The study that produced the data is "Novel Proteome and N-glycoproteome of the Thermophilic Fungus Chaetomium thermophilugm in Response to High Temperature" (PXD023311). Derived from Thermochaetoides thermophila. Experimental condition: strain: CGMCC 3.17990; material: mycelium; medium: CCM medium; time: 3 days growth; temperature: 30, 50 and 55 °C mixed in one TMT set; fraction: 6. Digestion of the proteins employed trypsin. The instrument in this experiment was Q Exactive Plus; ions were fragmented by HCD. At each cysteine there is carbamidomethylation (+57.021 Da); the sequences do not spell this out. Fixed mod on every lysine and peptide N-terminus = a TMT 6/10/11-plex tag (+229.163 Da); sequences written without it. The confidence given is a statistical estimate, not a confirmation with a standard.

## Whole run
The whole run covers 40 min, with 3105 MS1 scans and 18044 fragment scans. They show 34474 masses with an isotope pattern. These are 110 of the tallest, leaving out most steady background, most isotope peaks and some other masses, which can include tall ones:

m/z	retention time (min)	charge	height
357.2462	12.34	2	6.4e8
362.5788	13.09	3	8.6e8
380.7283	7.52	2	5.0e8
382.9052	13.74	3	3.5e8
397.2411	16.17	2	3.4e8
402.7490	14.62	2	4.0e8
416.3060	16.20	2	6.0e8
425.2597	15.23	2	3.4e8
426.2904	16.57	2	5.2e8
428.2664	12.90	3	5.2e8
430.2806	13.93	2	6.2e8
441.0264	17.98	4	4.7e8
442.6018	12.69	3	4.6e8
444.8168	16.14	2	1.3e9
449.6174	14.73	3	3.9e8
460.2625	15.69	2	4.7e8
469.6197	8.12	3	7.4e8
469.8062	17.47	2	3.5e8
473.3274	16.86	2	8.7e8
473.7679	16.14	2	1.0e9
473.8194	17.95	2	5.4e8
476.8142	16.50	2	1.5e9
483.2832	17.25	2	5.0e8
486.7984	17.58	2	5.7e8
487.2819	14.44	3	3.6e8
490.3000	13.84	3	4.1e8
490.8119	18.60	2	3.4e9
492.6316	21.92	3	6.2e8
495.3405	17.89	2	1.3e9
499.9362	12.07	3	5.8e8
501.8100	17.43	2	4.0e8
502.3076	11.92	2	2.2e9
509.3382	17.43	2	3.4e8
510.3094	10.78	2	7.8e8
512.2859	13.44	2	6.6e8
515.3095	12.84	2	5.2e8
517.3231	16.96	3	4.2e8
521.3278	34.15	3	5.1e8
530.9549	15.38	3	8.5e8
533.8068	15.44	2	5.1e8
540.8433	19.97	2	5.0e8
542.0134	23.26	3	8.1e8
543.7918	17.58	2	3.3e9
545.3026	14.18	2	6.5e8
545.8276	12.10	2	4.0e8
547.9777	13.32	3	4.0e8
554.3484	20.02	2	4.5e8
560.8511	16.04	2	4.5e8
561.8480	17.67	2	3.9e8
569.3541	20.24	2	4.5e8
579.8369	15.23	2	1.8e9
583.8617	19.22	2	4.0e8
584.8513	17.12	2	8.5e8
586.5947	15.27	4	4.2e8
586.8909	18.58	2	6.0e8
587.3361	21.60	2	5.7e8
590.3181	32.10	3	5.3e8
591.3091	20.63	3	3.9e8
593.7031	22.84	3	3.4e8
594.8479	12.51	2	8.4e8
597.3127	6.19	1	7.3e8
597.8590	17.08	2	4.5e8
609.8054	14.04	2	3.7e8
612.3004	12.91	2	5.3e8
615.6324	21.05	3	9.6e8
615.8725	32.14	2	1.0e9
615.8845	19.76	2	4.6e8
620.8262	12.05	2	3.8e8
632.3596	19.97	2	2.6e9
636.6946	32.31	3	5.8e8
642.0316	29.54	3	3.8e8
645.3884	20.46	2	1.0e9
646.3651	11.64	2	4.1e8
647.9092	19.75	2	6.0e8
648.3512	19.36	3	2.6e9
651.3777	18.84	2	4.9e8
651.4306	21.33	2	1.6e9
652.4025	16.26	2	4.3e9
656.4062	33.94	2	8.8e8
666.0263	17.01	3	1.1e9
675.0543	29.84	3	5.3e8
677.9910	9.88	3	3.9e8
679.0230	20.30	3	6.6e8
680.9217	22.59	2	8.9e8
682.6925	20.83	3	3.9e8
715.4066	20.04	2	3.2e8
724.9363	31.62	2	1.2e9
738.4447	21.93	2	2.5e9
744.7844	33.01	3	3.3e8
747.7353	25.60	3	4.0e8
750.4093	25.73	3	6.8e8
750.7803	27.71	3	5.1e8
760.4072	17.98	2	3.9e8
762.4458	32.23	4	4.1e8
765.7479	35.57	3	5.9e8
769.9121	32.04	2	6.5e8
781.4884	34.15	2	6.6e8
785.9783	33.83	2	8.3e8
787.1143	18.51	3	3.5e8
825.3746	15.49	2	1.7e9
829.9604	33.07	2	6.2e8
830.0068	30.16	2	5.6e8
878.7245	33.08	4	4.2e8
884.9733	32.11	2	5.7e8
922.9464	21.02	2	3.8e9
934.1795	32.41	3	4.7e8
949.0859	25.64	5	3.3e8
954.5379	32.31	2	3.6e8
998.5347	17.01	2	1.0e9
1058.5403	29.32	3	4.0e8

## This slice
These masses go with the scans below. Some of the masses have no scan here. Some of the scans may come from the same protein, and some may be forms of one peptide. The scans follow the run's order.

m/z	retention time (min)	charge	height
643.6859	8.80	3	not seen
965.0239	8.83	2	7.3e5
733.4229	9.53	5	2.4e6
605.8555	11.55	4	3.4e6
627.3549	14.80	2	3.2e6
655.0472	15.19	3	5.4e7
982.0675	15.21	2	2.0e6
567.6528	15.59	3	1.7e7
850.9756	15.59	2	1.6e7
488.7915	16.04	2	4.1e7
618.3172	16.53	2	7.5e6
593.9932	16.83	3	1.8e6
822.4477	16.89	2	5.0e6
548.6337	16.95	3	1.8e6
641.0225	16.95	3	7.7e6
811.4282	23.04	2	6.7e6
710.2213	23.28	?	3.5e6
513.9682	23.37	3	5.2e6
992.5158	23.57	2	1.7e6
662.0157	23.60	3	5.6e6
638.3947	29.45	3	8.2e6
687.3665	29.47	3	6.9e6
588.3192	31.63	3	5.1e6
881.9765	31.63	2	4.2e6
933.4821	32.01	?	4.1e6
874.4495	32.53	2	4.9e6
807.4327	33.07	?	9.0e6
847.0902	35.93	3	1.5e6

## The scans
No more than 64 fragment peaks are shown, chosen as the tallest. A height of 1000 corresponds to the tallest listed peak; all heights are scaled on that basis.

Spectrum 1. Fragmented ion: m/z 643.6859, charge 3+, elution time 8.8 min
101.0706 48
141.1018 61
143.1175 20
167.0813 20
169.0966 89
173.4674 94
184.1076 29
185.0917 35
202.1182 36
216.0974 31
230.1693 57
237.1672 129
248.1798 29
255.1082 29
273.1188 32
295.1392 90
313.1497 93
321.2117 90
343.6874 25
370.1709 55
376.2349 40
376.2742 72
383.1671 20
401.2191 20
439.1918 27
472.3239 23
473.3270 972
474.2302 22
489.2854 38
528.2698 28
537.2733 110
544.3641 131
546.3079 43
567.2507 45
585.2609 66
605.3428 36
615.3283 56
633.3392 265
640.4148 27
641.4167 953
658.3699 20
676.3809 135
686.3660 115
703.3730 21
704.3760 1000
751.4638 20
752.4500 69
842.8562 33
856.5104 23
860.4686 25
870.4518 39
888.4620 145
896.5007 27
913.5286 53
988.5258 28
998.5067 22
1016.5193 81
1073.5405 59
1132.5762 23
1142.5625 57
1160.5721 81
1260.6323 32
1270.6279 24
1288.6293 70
Explained peaks: {"376.27": "y1", "473.33": "y2", "237.17": "y2(2+)", "544.36": "y3", "641.42": "y4", "321.21": "y4(2+)", "856.51": "y6", "913.53": "y7", "489.29": "b3", "546.31": "b4", "633.34": "b5", "704.38": "b6", "888.46": "b8", "1016.52": "b9", "1073.54": "b10", "1160.57": "b11", "1288.63": "b12", "752.45": "y5-17", "896.50": "y7-17", "615.33": "b5-18", "686.37": "b6-18", "870.45": "b8-18", "998.51": "b9-18", "1142.56": "b11-18", "1270.63": "b12-18", "605.34": "a5", "676.38": "a6", "860.47": "a8", "988.53": "a9", "1132.58": "a11", "1260.63": "a12", "141.10": "int. AP-28", "167.08": "int. PS-18", "169.10": "int. AP", "185.09": "int. PS", "216.10": "int. SQ", "255.11": "int. SQG-18", "273.12": "int. SQG", "295.14": "int. PSQ-18", "313.15": "int. PSQ", "370.17": "int. PSQG", "585.26": "int. PSQGSQ", "101.07": "imm(Q)", "230.17": "whole tag"}
Rank 1: TASGSAPSQGSQPAPK (confident, 99%)
From: Uncharacterized protein (CTHT_0062390, G0SE46, Chaetomium thermophilum)

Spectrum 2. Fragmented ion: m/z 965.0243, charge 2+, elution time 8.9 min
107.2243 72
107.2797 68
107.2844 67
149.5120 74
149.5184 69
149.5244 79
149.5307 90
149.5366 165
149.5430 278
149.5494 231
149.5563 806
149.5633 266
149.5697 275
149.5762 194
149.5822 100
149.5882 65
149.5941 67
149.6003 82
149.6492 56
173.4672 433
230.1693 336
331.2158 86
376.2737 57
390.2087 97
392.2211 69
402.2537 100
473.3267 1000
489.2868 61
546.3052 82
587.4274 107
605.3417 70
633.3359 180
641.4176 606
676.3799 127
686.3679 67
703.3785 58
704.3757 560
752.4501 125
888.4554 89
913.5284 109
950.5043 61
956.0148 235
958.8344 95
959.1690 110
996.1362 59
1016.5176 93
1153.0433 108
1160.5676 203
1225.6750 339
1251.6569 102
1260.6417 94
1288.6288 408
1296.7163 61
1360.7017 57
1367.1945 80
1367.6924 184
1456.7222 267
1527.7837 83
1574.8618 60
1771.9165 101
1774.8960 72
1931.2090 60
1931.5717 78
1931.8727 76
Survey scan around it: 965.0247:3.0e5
Same neutral mass as scan 1, in a different charge state and at about the same time. Recurring here: that scan's b8, b9, b11, b12, y1, y2, y4 and y7.
Explained peaks: {"376.27": "y1", "473.33": "y2", "641.42": "y4", "913.53": "y7", "1225.68": "y10", "1296.72": "y11", "1527.78": "y14", "331.22": "b1", "402.25": "b2", "489.29": "b3", "546.31": "b4", "633.34": "b5", "704.38": "b6", "888.46": "b8", "1016.52": "b9", "1160.57": "b11", "1288.63": "b12", "1456.72": "b14", "752.45": "y5-17", "686.37": "b6-18", "1367.69": "b13-18", "605.34": "a5", "676.38": "a6", "1260.64": "a12", "956.01": "p-18(2+)", "230.17": "whole tag"}
Rank 1: TASGSAPSQGSQPAPK (confident, 99%)
From: Uncharacterized protein (CTHT_0062390, G0SE46, Chaetomium thermophilum)

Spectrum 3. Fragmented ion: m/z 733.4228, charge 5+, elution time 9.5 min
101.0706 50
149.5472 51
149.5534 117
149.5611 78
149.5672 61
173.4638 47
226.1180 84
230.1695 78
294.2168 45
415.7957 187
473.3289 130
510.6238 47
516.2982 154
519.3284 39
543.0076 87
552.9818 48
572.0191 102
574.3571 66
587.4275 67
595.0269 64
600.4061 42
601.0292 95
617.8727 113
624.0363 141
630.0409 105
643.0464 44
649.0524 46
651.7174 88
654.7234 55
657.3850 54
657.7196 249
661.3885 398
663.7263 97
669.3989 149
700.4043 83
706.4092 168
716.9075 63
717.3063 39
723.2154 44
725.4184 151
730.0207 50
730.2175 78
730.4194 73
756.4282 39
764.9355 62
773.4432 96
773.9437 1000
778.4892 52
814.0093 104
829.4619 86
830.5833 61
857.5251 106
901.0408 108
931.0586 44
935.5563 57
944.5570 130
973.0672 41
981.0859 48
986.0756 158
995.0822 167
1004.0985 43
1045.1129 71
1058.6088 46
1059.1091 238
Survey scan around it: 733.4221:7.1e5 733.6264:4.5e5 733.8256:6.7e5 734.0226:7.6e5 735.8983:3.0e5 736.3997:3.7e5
Explained peaks: {"473.33": "y2", "830.58": "y3", "415.80": "y3(2+)", "574.36": "y6(2+)", "617.87": "y7(2+)", "661.39": "y8(2+)", "725.42": "y9(2+)", "773.94": "y10(2+)", "516.30": "y10(3+)", "587.43": "b1", "294.22": "b1(2+)", "600.41": "b5(2+)", "778.49": "b9(2+)", "519.33": "b9(3+)", "814.01": "b10(2+)", "543.01": "b10(3+)", "857.53": "b11(2+)", "572.02": "b11(3+)", "901.04": "b12(2+)", "601.03": "b12(3+)", "944.56": "b13(2+)", "630.04": "b13(3+)", "995.08": "b14(2+)", "663.73": "b14(3+)", "1059.11": "b15(2+)", "706.41": "b15(3+)", "716.91": "y9-17(2+)", "764.94": "y10-18(2+)", "829.46": "y11-17(2+)", "935.56": "b13-18(2+)", "986.08": "b14-18(2+)", "730.02": "p-17(5+)", "226.12": "int. QP", "101.07": "imm(Q)", "230.17": "whole tag", "730.22": "p-17(5+)+i", "730.42": "p-17(5+)+2i"}
Rank 1: KPASKPTSAASSSTQPQSSTTDKPK (confident, 99%)
From: Uncharacterized protein (CTHT_0055160, G0SBX7, Chaetomium thermophilum)

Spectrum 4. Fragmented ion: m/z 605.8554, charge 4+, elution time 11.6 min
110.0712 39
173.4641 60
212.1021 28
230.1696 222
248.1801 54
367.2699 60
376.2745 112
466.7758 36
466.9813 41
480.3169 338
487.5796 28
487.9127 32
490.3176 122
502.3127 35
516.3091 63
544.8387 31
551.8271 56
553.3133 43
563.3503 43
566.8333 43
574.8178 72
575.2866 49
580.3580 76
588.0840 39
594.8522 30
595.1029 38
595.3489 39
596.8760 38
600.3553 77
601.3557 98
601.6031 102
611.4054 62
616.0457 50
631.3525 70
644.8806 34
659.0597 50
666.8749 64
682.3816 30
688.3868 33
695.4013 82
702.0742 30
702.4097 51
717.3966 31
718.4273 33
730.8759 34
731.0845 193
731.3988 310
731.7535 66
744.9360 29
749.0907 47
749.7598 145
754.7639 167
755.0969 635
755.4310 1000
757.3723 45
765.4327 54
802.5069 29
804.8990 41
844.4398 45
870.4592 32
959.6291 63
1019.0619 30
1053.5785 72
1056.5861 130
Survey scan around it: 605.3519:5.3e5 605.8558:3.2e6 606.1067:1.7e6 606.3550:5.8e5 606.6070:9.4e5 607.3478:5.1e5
Explained peaks: {"376.27": "y1", "367.27": "y2(2+)", "959.63": "y4", "480.32": "y4(2+)", "544.84": "y5(2+)", "580.36": "y6(2+)", "644.88": "y7(2+)", "695.40": "y8(2+)", "744.94": "y9(2+)", "616.05": "y10(3+)", "659.06": "y11(3+)", "702.07": "y12(3+)", "575.29": "b3", "466.78": "b4(2+)", "516.31": "b5(2+)", "566.83": "b6(2+)", "631.35": "b7(2+)", "666.87": "b8(2+)", "731.40": "b9(2+)", "844.44": "b11(2+)", "682.38": "b12(3+)", "601.36": "p-18(4+)", "601.60": "p-17(4+)", "230.17": "whole tag", "702.41": "y12(3+)+i"}
Rank 1: SEEKVTEAEPEKK (confident, 99%)
From: Altered inheritance of mitochondria protein 21 (CTHT_0042770, G0SAM1, Chaetomium thermophilum)

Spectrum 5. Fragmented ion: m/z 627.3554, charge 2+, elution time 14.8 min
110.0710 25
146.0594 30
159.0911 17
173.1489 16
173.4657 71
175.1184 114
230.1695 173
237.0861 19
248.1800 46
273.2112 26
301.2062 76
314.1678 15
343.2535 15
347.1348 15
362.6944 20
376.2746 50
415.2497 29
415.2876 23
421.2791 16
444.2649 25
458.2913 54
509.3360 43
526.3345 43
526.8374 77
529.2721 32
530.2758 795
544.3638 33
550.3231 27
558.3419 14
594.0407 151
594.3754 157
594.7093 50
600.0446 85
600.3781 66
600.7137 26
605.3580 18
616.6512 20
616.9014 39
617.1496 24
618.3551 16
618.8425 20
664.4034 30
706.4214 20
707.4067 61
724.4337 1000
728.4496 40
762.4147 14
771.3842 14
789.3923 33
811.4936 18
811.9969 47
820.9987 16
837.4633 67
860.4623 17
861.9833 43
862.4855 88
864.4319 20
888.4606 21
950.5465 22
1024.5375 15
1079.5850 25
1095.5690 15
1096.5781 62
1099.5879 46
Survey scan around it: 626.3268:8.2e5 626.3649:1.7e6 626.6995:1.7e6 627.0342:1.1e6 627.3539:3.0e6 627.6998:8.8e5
Explained peaks: {"175.12": "y1", "724.43": "y6", "301.21": "b1", "415.25": "b2", "530.28": "b3", "837.46": "b6", "950.55": "b7", "1079.59": "b8", "706.42": "y6-18", "707.41": "y6-17", "273.21": "a1", "618.36": "p-18(2+)", "618.84": "p-17(2+)", "421.28": "int. PPLI", "550.32": "int. PPLIE", "230.17": "whole tag"}
Rank 1: ANDPPLIER (leaning, 80%); alternatively another sequence or form (doubtful, 20%)
From: Alkaline phosphatase (CTHT_0027060, G0S6W0, Chaetomium thermophilum), if the peptide is right

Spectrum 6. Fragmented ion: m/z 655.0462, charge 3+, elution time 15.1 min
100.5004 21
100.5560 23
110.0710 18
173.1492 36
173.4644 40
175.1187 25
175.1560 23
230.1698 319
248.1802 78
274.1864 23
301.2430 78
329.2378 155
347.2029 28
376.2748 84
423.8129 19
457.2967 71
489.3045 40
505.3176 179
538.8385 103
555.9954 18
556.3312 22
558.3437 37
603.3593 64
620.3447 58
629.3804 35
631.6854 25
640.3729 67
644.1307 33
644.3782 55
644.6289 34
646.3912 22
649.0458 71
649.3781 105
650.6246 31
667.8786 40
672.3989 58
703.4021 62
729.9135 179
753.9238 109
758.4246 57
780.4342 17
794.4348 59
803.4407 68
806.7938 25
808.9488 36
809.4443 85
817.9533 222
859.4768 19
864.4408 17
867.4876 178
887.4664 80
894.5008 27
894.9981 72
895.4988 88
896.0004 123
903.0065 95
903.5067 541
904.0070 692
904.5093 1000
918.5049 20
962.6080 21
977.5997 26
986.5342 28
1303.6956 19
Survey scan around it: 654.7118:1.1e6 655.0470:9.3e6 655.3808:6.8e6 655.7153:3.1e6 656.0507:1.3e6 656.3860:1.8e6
Explained peaks: {"376.27": "y1", "505.32": "y2", "620.34": "y3", "977.60": "y4", "489.30": "y4(2+)", "538.84": "y5(2+)", "603.36": "y6(2+)", "667.88": "y7(2+)", "703.40": "y8(2+)", "753.92": "y9(2+)", "817.95": "y10(2+)", "329.24": "b1", "457.30": "b2", "558.34": "b3", "629.38": "b4", "758.42": "b5", "887.47": "b6", "986.53": "b7", "672.40": "b8(2+)", "729.91": "b9(2+)", "794.43": "b10(2+)", "808.95": "y10-18(2+)", "809.44": "y10-17(2+)", "301.24": "a1", "859.48": "a6", "649.05": "p-18(3+)", "649.38": "p-17(3+)", "230.17": "whole tag"}
Rank 1: VQTAEEVKDEK (confident, 99%)
From: Altered inheritance of mitochondria protein 21 (CTHT_0042770, G0SAM1, Chaetomium thermophilum)

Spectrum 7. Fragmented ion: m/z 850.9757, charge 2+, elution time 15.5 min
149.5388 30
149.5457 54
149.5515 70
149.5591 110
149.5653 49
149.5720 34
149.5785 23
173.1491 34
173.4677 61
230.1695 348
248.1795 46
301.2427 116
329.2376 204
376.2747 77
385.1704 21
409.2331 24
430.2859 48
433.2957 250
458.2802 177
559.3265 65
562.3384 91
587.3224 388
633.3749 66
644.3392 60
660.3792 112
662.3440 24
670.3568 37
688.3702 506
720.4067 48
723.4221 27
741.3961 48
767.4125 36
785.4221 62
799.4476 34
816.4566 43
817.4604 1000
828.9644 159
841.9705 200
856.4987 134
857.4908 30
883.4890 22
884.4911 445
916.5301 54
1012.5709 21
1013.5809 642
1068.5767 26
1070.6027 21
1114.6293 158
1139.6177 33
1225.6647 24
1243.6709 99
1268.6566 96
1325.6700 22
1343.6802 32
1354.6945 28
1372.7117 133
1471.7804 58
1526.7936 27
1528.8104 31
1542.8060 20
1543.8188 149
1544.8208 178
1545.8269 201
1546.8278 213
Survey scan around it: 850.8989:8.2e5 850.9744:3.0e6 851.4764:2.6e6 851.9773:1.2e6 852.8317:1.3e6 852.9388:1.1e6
Explained peaks: {"376.27": "y1", "433.30": "y2", "562.34": "y3", "633.37": "y4", "720.41": "y5", "817.46": "y6", "409.23": "y6(2+)", "916.53": "y7", "1013.58": "y8", "1114.63": "y9", "1243.67": "y10", "1372.71": "y11", "329.24": "b1", "458.28": "b2", "587.32": "b3", "688.37": "b4", "785.42": "b5", "884.49": "b6", "1068.58": "b8", "1139.62": "b9", "1268.66": "b10", "1325.67": "b11", "799.45": "y6-18", "1225.66": "y10-18", "1354.69": "y11-18", "670.36": "b4-18", "767.41": "b5-18", "301.24": "a1", "430.29": "a2", "559.33": "a3", "660.38": "a4", "856.50": "a6", "841.97": "p-18(2+)", "385.17": "int. PSAE", "230.17": "whole tag"}
Rank 1: VEETPVPSAEGK (confident, 99%)
From: Altered inheritance of mitochondria protein 21 (CTHT_0042770, G0SAM1, Chaetomium thermophilum)

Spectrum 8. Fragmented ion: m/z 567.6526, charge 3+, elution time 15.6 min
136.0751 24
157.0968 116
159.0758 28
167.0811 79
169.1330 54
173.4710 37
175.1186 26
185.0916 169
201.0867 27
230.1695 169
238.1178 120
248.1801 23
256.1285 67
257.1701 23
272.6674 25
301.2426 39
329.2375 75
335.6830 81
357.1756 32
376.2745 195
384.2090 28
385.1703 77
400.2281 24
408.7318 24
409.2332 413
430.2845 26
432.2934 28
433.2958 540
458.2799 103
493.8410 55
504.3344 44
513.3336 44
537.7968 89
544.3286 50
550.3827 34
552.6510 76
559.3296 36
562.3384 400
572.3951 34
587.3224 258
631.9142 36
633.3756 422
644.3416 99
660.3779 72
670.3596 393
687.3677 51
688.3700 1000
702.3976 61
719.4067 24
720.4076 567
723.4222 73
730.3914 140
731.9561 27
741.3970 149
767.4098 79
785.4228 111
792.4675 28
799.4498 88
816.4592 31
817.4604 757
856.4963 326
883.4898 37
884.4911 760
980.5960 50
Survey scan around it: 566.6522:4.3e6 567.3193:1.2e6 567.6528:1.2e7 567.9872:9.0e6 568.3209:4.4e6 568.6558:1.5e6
Same neutral mass as scan 7, at another charge and at about the same time. The peaks in common include that scan's b6, y1, y2, y3, y4, y5, y6 and y6(2+).
Explained peaks: {"376.27": "y1", "433.30": "y2", "562.34": "y3", "633.38": "y4", "720.41": "y5", "817.46": "y6", "409.23": "y6(2+)", "329.24": "b1", "458.28": "b2", "587.32": "b3", "688.37": "b4", "785.42": "b5", "884.49": "b6", "544.33": "y3-18", "272.67": "y3-18(2+)", "702.40": "y5-18", "799.45": "y6-18", "400.23": "y6-18(2+)", "670.36": "b4-18", "767.41": "b5-18", "301.24": "a1", "430.28": "a2", "559.33": "a3", "660.38": "a4", "856.50": "a6", "157.10": "int. PS-28", "159.08": "int. SA", "167.08": "int. PS-18", "185.09": "int. PS", "201.09": "int. AE", "238.12": "int. PSA-18", "256.13": "int. PSA", "385.17": "int. PSAE", "230.17": "whole tag"}
Rank 1: VEETPVPSAEGK (confident, 99%)
From: Altered inheritance of mitochondria protein 21 (CTHT_0042770, G0SAM1, Chaetomium thermophilum)

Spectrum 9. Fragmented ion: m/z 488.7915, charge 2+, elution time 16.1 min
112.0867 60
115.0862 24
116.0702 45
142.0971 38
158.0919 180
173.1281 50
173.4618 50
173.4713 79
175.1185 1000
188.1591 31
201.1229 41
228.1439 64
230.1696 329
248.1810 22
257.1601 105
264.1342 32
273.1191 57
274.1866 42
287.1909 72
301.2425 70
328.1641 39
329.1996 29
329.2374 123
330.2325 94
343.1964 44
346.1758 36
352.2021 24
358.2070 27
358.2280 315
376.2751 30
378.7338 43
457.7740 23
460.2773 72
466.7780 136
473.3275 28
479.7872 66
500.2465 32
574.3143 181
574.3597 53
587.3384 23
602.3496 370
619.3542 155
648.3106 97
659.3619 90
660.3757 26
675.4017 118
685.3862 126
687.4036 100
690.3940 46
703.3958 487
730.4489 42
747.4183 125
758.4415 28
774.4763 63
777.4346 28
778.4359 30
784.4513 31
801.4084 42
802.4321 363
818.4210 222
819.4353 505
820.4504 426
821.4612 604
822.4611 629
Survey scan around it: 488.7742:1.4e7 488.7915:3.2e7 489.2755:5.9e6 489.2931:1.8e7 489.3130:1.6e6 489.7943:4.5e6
Explained peaks: {"175.12": "y1", "274.19": "y2", "619.35": "y5", "690.39": "y6", "287.19": "b1", "358.23": "b2", "602.35": "b4", "703.40": "b5", "158.09": "y1-17", "257.16": "y2-17", "358.21": "y3-17", "685.39": "b5-18", "784.45": "b6-18", "330.23": "a2", "675.40": "a5", "479.79": "p-18(2+)", "328.16": "int. PFT-18", "346.18": "int. PFT", "112.09": "imm(R-17)", "230.17": "whole tag"}
Rank 1: GAPFTVR (confident, 99%)
From: FK506-binding protein 4 (FPR4, G0SC91, Chaetomium thermophilum)

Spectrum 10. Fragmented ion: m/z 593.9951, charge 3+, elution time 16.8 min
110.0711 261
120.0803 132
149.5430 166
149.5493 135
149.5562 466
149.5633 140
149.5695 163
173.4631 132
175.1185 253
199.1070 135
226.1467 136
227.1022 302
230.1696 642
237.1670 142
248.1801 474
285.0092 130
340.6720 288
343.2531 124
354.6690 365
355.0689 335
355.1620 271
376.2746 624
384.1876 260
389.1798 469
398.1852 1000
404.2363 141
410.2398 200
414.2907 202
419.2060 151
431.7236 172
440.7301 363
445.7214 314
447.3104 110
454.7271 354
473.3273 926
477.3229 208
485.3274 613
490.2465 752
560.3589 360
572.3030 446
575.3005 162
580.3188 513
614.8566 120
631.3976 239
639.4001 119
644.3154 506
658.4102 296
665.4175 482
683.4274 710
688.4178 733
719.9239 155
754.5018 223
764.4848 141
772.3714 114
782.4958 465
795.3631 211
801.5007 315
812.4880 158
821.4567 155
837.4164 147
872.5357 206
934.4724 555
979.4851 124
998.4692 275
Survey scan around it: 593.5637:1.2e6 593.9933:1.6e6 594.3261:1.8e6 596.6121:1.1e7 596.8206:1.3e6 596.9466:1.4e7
Explained peaks: {"175.12": "y1", "419.21": "y3", "644.32": "y5", "772.37": "y6", "998.47": "y8", "343.25": "b1", "414.29": "b2", "485.33": "b3", "683.43": "b5", "782.50": "b6", "580.32": "y5-64", "837.42": "y7-64", "934.47": "y8-64", "665.42": "b5-18", "764.48": "b6-18", "754.50": "a6", "355.16": "int. PEQ", "230.17": "whole tag"}
Rank 1: LAAPTVPEQPQPM(ox)R (fairly confident, 90%)
From: 3-hydroxy-3-methylglutaryl coenzyme A reductase (CTHT_0055290, G0SBZ0, Chaetomium thermophilum)

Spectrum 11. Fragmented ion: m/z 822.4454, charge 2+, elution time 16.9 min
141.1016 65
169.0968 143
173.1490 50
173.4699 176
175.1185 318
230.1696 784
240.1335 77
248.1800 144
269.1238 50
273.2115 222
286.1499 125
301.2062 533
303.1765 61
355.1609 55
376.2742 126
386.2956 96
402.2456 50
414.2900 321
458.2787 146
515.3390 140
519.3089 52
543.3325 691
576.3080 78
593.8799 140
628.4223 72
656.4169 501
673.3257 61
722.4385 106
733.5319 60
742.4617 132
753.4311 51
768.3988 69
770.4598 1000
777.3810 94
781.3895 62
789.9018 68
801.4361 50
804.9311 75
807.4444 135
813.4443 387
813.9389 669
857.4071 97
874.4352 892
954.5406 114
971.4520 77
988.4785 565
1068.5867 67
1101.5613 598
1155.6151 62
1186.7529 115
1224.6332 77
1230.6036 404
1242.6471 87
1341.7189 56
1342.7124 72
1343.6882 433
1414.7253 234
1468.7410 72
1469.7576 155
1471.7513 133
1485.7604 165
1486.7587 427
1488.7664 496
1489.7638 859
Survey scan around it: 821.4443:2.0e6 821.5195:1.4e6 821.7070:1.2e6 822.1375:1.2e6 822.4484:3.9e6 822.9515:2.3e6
Explained peaks: {"175.12": "y1", "303.18": "y2", "402.25": "y3", "576.31": "y5", "777.38": "y7", "874.44": "y8", "988.48": "y9", "1101.56": "y10", "1230.60": "y11", "1343.69": "y12", "301.21": "b1", "414.29": "b2", "543.33": "b3", "656.42": "b4", "770.46": "b5", "954.54": "b7", "1068.59": "b8", "1155.62": "b9", "1242.65": "b10", "1341.72": "b11", "286.15": "y2-17", "673.33": "y6-17", "857.41": "y8-17", "971.45": "y9-17", "753.43": "b5-17", "1224.63": "b10-18", "273.21": "a1", "386.30": "a2", "515.34": "a3", "628.42": "a4", "742.46": "a5", "813.44": "p-18(2+)", "813.94": "p-17(2+)", "230.17": "whole tag", "1342.71": "b11+i"}
Rank 1: ALELNPSNSSVQR (confident, 99%)
From: SET domain-containing protein (CTHT_0055420, G0SC03, Chaetomium thermophilum)

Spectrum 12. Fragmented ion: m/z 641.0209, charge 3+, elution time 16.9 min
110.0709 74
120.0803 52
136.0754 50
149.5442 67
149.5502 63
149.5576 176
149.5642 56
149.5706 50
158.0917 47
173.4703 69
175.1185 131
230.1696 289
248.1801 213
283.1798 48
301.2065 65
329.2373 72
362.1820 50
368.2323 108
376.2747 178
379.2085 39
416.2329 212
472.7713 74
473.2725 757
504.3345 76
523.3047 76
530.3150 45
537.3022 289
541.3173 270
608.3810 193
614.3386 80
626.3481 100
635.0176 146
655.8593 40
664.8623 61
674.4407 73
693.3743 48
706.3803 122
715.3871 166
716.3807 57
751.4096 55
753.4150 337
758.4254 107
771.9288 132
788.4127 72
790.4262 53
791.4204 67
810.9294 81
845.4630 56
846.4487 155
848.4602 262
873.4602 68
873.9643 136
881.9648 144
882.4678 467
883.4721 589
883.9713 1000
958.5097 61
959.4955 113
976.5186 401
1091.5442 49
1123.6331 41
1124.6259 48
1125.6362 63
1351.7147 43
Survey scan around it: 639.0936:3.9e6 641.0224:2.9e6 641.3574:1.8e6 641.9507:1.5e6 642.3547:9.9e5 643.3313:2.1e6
Explained peaks: {"175.12": "y1", "379.21": "y3", "751.41": "y7", "848.46": "y8", "976.52": "y9", "1091.54": "y10", "753.42": "y12(2+)", "810.93": "y13(2+)", "301.21": "b1", "416.23": "b2", "473.27": "b5(2+)", "537.30": "b6(2+)", "614.34": "b8(2+)", "664.86": "b9(2+)", "715.39": "b10(2+)", "771.93": "b11(2+)", "845.46": "b12(2+)", "873.96": "b13(2+)", "158.09": "y1-17", "362.18": "y3-17", "958.51": "y9-18", "959.50": "y9-17", "655.86": "b9-18(2+)", "706.38": "b10-18(2+)", "635.02": "p-18(3+)", "530.32": "int. DGK", "120.08": "imm(F)", "230.17": "whole tag"}
Rank 1: ADGKDQPGTTIFGR (confident, 99%)
From: 3-hydroxy-3-methylglutaryl coenzyme A reductase (CTHT_0055290, G0SBZ0, Chaetomium thermophilum)

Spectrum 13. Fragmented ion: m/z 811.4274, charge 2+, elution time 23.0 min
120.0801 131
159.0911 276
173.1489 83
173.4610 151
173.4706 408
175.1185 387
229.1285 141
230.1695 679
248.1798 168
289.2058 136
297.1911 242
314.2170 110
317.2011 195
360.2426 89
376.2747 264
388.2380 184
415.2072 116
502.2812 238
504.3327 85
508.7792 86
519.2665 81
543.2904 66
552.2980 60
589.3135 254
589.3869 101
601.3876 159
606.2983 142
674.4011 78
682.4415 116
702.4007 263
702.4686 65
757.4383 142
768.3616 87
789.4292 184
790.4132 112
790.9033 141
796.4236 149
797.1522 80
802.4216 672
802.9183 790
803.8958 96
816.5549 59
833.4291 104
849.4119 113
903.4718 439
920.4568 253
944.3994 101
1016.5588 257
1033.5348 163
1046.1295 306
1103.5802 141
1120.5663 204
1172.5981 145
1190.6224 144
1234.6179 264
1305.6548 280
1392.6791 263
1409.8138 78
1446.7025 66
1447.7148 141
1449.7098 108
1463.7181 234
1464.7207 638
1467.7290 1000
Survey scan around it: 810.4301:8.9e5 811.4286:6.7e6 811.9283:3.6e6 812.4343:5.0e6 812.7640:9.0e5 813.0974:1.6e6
Explained peaks: {"175.12": "y1", "519.27": "y4", "606.30": "y5", "833.43": "y7", "920.46": "y8", "1033.53": "y9", "1120.57": "y10", "1234.62": "y11", "1305.65": "y12", "317.20": "b1", "388.24": "b2", "502.28": "b3", "589.31": "b4", "702.40": "b5", "789.43": "b6", "903.47": "b7", "1016.56": "b8", "1103.58": "b9", "1190.62": "b10", "229.13": "y2-17", "415.21": "y3-17", "1172.60": "b10-18", "289.21": "a1", "360.24": "a2", "674.40": "a5", "802.42": "p-18(2+)", "802.92": "p-17(2+)", "159.09": "imm(W)", "230.17": "whole tag"}
Rank 1: SANSISNISSWAR (confident, 99%)
From: 3-hydroxy-3-methylglutaryl coenzyme A reductase (CTHT_0055290, G0SBZ0, Chaetomium thermophilum)

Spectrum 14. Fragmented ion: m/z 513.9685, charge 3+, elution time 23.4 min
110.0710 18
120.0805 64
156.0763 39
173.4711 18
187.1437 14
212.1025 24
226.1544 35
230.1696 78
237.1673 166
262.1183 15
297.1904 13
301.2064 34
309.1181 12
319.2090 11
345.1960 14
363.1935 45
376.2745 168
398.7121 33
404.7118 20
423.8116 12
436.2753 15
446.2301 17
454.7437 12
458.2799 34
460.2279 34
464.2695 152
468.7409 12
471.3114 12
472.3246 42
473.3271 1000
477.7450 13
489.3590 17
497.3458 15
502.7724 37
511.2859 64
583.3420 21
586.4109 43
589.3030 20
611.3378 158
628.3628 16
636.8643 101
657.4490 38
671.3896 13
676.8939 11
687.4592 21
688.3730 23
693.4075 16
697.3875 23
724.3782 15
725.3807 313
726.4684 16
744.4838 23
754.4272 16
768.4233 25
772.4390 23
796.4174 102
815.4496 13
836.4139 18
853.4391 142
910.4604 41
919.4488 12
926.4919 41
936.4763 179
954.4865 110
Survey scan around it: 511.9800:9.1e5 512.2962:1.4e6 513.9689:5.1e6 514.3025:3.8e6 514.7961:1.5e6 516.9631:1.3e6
Explained peaks: none
Rank 1: no reliable match

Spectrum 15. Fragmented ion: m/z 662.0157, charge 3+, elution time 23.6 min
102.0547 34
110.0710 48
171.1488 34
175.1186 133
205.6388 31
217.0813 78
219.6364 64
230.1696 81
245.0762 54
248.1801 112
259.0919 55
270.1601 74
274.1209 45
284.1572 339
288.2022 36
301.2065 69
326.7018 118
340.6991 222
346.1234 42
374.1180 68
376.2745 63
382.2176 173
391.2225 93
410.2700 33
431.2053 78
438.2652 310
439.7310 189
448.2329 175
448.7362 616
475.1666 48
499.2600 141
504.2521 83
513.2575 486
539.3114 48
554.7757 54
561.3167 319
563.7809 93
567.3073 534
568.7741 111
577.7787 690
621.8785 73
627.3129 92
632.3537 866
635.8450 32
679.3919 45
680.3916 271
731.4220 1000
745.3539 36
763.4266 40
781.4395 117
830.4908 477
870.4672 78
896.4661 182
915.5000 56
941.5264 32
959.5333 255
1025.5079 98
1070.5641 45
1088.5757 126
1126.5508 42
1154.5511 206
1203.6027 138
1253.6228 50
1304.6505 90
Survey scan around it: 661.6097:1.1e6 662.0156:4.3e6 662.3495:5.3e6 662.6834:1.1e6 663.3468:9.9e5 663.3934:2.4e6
Explained peaks: {"175.12": "y1", "288.20": "y2", "448.23": "y3", "561.32": "y4", "632.35": "y5", "731.42": "y6", "830.49": "y7", "959.53": "y8", "1088.58": "y9", "1203.60": "y10", "1304.65": "y11", "301.21": "b1", "438.27": "b2", "219.64": "b2(2+)", "567.31": "b3", "284.16": "b3(2+)", "680.39": "b4", "340.70": "b4(2+)", "781.44": "b5", "391.22": "b5(2+)", "896.47": "b6", "448.74": "b6(2+)", "1025.51": "b7", "513.26": "b7(2+)", "1154.55": "b8", "577.78": "b8(2+)", "1253.62": "b9", "627.31": "b9(2+)", "431.21": "y3-17", "941.53": "y8-18", "1070.56": "y9-18", "763.43": "b5-18", "382.22": "b5-18(2+)", "439.73": "b6-18(2+)", "504.25": "b7-18(2+)", "568.77": "b8-18(2+)", "410.27": "a2", "539.31": "a3", "1126.55": "a8", "217.08": "int. TD", "245.08": "int. DE", "259.09": "int. EE", "274.12": "int. LC", "346.12": "int. TDE", "374.12": "int. DEE", "475.17": "int. TDEE", "102.05": "imm(E)", "110.07": "imm(H)", "230.17": "whole tag"}
Rank 1: AHELTDEEVVALCLR (confident, 99%)
From: 3-hydroxy-3-methylglutaryl coenzyme A reductase (CTHT_0055290, G0SBZ0, Chaetomium thermophilum)

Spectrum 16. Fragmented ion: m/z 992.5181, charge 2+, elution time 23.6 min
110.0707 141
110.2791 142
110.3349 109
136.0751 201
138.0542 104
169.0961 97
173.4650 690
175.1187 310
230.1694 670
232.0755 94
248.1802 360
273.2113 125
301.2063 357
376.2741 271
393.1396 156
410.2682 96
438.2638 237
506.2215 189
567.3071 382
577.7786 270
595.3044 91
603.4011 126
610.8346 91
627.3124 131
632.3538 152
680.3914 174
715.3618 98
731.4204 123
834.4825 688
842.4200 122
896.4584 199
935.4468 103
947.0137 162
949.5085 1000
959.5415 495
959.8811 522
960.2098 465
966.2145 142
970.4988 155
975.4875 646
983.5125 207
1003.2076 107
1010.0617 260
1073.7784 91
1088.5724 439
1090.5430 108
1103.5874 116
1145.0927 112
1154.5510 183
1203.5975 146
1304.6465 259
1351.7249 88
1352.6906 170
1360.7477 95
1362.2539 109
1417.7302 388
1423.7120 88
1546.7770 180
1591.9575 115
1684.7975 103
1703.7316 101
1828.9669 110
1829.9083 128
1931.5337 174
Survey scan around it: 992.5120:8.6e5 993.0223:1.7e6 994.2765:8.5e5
Same neutral mass as scan 15, in a different charge state and at about the same time. The peaks in common include scan 15's b8(2+), b9(2+), y1, y5, y6, y9, y10 and y11.
Explained peaks: {"175.12": "y1", "632.35": "y5", "731.42": "y6", "1088.57": "y9", "1203.60": "y10", "1304.65": "y11", "1417.73": "y12", "1546.78": "y13", "842.42": "y14(2+)", "301.21": "b1", "438.26": "b2", "567.31": "b3", "680.39": "b4", "896.46": "b6", "1154.55": "b8", "577.78": "b8(2+)", "627.31": "b9(2+)", "1352.69": "b10", "1423.71": "b11", "273.21": "a1", "410.27": "a2", "983.51": "p-18(2+)", "110.07": "imm(H)", "230.17": "whole tag"}
Rank 1: AHELTDEEVVALCLR (confident, 99%)
From: 3-hydroxy-3-methylglutaryl coenzyme A reductase (CTHT_0055290, G0SBZ0, Chaetomium thermophilum)

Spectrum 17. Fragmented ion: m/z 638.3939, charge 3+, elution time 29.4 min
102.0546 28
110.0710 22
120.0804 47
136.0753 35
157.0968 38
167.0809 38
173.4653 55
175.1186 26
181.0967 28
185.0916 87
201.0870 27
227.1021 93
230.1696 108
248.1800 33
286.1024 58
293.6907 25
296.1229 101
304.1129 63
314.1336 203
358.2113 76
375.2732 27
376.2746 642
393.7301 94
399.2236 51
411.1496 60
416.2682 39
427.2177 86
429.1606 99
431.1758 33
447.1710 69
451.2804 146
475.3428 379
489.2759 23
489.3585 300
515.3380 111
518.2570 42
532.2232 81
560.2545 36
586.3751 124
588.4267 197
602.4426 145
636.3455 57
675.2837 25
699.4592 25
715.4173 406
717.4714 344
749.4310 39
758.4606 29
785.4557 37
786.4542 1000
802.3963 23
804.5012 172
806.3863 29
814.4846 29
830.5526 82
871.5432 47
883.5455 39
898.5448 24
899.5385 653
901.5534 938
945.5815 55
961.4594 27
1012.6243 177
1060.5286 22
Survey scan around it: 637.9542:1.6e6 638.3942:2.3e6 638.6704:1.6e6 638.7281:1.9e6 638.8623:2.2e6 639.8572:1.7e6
Explained peaks: {"376.27": "y1", "475.34": "y2", "588.43": "y3", "717.47": "y4", "804.50": "y5", "901.55": "y6", "451.28": "y6(2+)", "416.27": "b2", "515.34": "b3", "586.38": "b4", "715.42": "b5", "786.45": "b6", "899.54": "b7", "1012.62": "b8", "699.46": "y4-18", "883.55": "y6-18", "758.46": "a6", "871.54": "a7", "157.10": "int. PS-28", "167.08": "int. PS-18", "185.09": "int. PS", "201.09": "int. AE", "296.12": "int. PSE-18", "314.13": "int. PSE", "399.22": "int. VVAE", "427.22": "int. IPSE", "102.05": "imm(E)", "230.17": "whole tag"}
Rank 1: SVVAEAIIPSEIVK (confident, 99%)
From: 3-hydroxy-3-methylglutaryl coenzyme A reductase (CTHT_0055290, G0SBZ0, Chaetomium thermophilum)

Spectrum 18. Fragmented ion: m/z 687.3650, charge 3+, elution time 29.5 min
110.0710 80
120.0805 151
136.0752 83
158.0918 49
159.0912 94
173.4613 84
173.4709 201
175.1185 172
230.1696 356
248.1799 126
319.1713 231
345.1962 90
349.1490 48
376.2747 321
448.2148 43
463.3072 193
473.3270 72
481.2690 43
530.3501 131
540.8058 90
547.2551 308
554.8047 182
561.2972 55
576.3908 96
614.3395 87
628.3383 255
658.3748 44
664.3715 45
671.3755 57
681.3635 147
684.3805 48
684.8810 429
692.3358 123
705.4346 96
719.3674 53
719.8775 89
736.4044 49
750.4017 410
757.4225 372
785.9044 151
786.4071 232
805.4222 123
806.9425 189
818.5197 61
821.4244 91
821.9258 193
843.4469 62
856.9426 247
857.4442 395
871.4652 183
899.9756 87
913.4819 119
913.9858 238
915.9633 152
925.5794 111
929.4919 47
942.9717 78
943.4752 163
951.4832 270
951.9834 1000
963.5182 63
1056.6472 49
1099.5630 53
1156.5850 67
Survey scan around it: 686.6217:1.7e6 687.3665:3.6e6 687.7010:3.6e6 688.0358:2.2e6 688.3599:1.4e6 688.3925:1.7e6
Explained peaks: {"175.12": "y1", "319.17": "y3", "448.21": "y4", "561.30": "y5", "692.34": "y6", "805.42": "y7", "1099.56": "y9", "1156.59": "y10", "757.42": "y11(2+)", "345.20": "b1", "547.26": "b3", "481.27": "b5(2+)", "554.80": "b6(2+)", "628.34": "b7(2+)", "684.88": "b8(2+)", "750.40": "b9(2+)", "806.94": "b10(2+)", "871.47": "b11(2+)", "899.98": "b12(2+)", "158.09": "y1-17", "681.36": "p-18(3+)", "120.08": "imm(F)", "230.17": "whole tag"}
Rank 1: DSDKGFFLMIEGSR (confident, 99%)
From: Alkaline phosphatase (CTHT_0027060, G0S6W0, Chaetomium thermophilum)

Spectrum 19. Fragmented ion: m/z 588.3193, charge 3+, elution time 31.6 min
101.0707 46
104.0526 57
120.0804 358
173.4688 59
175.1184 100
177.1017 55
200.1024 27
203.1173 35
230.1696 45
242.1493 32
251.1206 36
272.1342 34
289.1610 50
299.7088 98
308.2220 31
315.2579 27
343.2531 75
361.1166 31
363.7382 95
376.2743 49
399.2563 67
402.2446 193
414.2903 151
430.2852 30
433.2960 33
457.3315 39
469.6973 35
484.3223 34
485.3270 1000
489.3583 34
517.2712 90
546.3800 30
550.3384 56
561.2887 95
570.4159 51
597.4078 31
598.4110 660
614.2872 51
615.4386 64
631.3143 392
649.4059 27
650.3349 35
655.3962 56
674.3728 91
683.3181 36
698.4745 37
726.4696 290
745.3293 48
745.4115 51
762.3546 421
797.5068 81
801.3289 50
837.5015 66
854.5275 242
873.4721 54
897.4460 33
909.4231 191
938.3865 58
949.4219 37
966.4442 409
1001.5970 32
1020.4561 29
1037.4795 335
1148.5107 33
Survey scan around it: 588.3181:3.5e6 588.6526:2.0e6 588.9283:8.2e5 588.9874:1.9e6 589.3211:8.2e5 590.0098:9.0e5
Explained peaks: {"175.12": "y1", "289.16": "y2", "402.24": "y3", "517.27": "y4", "631.31": "y5", "762.35": "y6", "909.42": "y7", "966.44": "y8", "1037.48": "y9", "343.25": "b1", "414.29": "b2", "485.33": "b3", "598.41": "b4", "726.47": "b5", "797.51": "b6", "854.53": "b7", "1001.60": "b8", "272.13": "y2-17", "614.29": "y5-17", "745.33": "y6-17", "949.42": "y8-17", "1020.46": "y9-17", "1148.51": "y10-17", "837.50": "b7-17", "315.26": "a1", "457.33": "a3", "570.42": "a4", "698.47": "a5", "200.10": "int. QA", "242.15": "int. LQ", "361.12": "int. MND", "101.07": "imm(Q)", "104.05": "imm(M)", "120.08": "imm(F)", "230.17": "whole tag"}
Rank 1: IAALQAGFMNDLNR (confident, 99%)
From: Altered inheritance of mitochondria protein 21 (CTHT_0042770, G0SAM1, Chaetomium thermophilum)

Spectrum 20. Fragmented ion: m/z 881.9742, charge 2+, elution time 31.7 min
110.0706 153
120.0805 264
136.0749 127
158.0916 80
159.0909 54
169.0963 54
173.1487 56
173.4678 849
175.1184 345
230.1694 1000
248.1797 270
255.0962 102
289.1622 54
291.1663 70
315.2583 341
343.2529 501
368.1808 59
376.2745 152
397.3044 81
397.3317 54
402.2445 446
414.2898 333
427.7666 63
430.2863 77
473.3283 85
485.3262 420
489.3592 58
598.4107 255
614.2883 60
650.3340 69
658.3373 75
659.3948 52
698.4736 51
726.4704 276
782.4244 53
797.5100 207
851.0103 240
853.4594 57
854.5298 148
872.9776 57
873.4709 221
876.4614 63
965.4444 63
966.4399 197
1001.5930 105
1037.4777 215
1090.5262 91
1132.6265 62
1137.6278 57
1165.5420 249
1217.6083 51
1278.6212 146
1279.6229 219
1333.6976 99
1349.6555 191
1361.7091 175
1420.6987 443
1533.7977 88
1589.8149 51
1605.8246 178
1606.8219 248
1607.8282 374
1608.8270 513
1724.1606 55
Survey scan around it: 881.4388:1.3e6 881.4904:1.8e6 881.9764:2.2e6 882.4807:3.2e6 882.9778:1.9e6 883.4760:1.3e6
The same neutral mass as scan 19, in a different charge state and at about the same time. The peaks in common include scan 19's b6, b7, b8, y1, y2, y3, y8 and y9.
Explained peaks: {"175.12": "y1", "289.16": "y2", "402.24": "y3", "966.44": "y8", "1037.48": "y9", "1165.54": "y10", "1278.62": "y11", "1349.66": "y12", "1420.70": "y13", "343.25": "b1", "414.29": "b2", "485.33": "b3", "598.41": "b4", "726.47": "b5", "797.51": "b6", "854.53": "b7", "1001.59": "b8", "1132.63": "b9", "1361.71": "b11", "158.09": "y1-17", "614.29": "y5-17", "315.26": "a1", "698.47": "a5", "872.98": "p-18(2+)", "873.47": "p-17(2+)", "120.08": "imm(F)", "230.17": "whole tag", "1279.62": "y11+i"}
Rank 1: IAALQAGFMNDLNR (confident, 99%)
From: Altered inheritance of mitochondria protein 21 (CTHT_0042770, G0SAM1, Chaetomium thermophilum)

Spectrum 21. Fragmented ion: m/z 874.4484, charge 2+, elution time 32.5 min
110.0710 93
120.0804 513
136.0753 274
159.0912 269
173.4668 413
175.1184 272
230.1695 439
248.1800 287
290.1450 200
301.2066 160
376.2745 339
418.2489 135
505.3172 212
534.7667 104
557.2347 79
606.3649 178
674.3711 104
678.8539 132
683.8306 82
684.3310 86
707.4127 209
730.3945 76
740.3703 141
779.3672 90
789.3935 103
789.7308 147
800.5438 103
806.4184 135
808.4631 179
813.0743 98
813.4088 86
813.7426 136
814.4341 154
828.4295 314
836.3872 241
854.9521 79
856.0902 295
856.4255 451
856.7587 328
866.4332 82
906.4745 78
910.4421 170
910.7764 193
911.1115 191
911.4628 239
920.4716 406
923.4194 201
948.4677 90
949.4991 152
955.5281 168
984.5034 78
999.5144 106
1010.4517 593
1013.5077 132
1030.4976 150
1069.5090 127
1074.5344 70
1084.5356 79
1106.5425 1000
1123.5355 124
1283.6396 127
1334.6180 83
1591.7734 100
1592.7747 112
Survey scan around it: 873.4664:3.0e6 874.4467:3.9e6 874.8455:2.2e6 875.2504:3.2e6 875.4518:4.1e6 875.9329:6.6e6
Explained peaks: {"175.12": "y1", "1074.53": "y8", "1334.62": "y10", "301.21": "b1", "674.37": "b4", "949.50": "b6", "910.44": "y7-17", "120.08": "imm(F)", "136.08": "imm(Y)", "230.17": "whole tag"}
Rank 1: AIMEFQYFSINR (fairly confident, 90%)
From: Phospholipase (CTHT_0038480, G0S8L2, Chaetomium thermophilum)

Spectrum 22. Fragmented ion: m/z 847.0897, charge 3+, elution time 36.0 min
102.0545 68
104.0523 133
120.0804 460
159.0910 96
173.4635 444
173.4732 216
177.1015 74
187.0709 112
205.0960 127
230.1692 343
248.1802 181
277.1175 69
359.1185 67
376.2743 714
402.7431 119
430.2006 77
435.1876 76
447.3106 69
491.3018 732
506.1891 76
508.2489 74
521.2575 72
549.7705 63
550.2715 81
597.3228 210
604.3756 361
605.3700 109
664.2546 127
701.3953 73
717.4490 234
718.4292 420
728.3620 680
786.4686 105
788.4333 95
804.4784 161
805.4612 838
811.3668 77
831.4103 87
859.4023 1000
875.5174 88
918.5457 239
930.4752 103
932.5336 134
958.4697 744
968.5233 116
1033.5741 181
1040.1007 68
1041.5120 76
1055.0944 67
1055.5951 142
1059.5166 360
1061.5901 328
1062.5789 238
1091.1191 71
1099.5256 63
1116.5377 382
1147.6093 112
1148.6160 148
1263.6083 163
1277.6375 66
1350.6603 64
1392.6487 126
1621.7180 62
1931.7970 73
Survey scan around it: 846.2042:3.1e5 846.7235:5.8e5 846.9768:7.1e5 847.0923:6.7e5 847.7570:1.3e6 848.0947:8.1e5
Explained peaks: {"376.27": "y1", "491.30": "y2", "718.43": "y4", "805.46": "y5", "918.55": "y6", "1033.57": "y7", "1147.61": "y8", "597.32": "b3", "728.36": "b4", "859.40": "b5", "958.47": "b6", "1059.52": "b7", "1116.54": "b8", "1263.61": "b9", "1392.65": "b10", "1621.72": "b12", "701.40": "y4-17", "788.43": "y5-17", "1041.51": "b7-18", "831.41": "a5", "930.48": "a6", "177.10": "int. GF-28", "205.10": "int. GF", "277.12": "int. FE", "359.12": "int. END", "435.19": "int. TGFE", "506.19": "int. FEND", "102.05": "imm(E)", "104.05": "imm(M)", "120.08": "imm(F)", "230.17": "whole tag", "1148.62": "y8+i"}
Rank 1: FGYMMVTGFENDLSNLDK (confident, 99%)
From: SET domain-containing protein (CTHT_0055420, G0SC03, Chaetomium thermophilum)

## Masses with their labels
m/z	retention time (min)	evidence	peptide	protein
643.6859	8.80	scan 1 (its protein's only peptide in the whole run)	TASGSAPSQGSQPAPK	Uncharacterized protein (G0SE46) (rests on one peptide)
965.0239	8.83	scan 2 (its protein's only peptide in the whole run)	TASGSAPSQGSQPAPK	Uncharacterized protein (G0SE46) (rests on one peptide)
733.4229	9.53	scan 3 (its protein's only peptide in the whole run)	KPASKPTSAASSSTQPQSSTTDKPK	Uncharacterized protein (G0SBX7) (rests on one peptide)
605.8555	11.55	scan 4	SEEKVTEAEPEKK	Altered inheritance of mitochondria protein 21 (G0SAM1)
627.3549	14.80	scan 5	ANDPPLIER (uncertain)	Alkaline phosphatase (G0S6W0), if the peptide is right
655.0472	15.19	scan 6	VQTAEEVKDEK	Altered inheritance of mitochondria protein 21 (G0SAM1)
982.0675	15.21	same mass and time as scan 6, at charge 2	VQTAEEVKDEK	Altered inheritance of mitochondria protein 21 (G0SAM1)
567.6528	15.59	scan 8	VEETPVPSAEGK	Altered inheritance of mitochondria protein 21 (G0SAM1)
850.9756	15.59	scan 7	VEETPVPSAEGK	Altered inheritance of mitochondria protein 21 (G0SAM1)
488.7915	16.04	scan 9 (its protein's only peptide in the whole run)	GAPFTVR	FPR4 (rests on one peptide)
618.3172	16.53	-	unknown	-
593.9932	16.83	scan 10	LAAPTVPEQPQPM(ox)R	3-hydroxy-3-methylglutaryl coenzyme A reductase (G0SBZ0)
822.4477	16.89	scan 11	ALELNPSNSSVQR	SET domain-containing protein (G0SC03)
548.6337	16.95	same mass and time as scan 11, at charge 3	ALELNPSNSSVQR	SET domain-containing protein (G0SC03)
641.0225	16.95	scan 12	ADGKDQPGTTIFGR	3-hydroxy-3-methylglutaryl coenzyme A reductase (G0SBZ0)
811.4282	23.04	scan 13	SANSISNISSWAR	3-hydroxy-3-methylglutaryl coenzyme A reductase (G0SBZ0)
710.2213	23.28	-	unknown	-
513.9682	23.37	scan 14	unknown	-
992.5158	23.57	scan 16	AHELTDEEVVALCLR	3-hydroxy-3-methylglutaryl coenzyme A reductase (G0SBZ0)
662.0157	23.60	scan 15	AHELTDEEVVALCLR	3-hydroxy-3-methylglutaryl coenzyme A reductase (G0SBZ0)
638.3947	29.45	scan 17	SVVAEAIIPSEIVK	3-hydroxy-3-methylglutaryl coenzyme A reductase (G0SBZ0)
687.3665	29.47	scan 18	DSDKGFFLMIEGSR	Alkaline phosphatase (G0S6W0)
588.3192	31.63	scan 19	IAALQAGFMNDLNR	Altered inheritance of mitochondria protein 21 (G0SAM1)
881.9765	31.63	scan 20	IAALQAGFMNDLNR	Altered inheritance of mitochondria protein 21 (G0SAM1)
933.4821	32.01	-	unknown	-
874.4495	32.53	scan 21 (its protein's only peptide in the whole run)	AIMEFQYFSINR	Phospholipase (G0S8L2) (rests on one peptide)
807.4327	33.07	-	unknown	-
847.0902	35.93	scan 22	FGYMMVTGFENDLSNLDK	SET domain-containing protein (G0SC03)

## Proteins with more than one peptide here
- Scans 4, 6, 7, 8, 19 and 20: 4 peptides of Altered inheritance of mitochondria protein 21 (CTHT_0042770, G0SAM1, Chaetomium thermophilum). These scans cover residues 698-711, 846-870 and 884-894 of its 936 residues.
- Scans 10, 12, 13, 15, 16 and 17: 5 peptides of 3-hydroxy-3-methylglutaryl coenzyme A reductase (CTHT_0055290, G0SBZ0, Chaetomium thermophilum). These scans cover residues 460-473, 506-518, 696-709, 723-737 and 975-988 of its 1175 residues.
- Scans 11 and 22: 2 peptides of SET domain-containing protein (CTHT_0055420, G0SC03, Chaetomium thermophilum). These scans cover residues 292-304 and 696-713 of its 713 residues.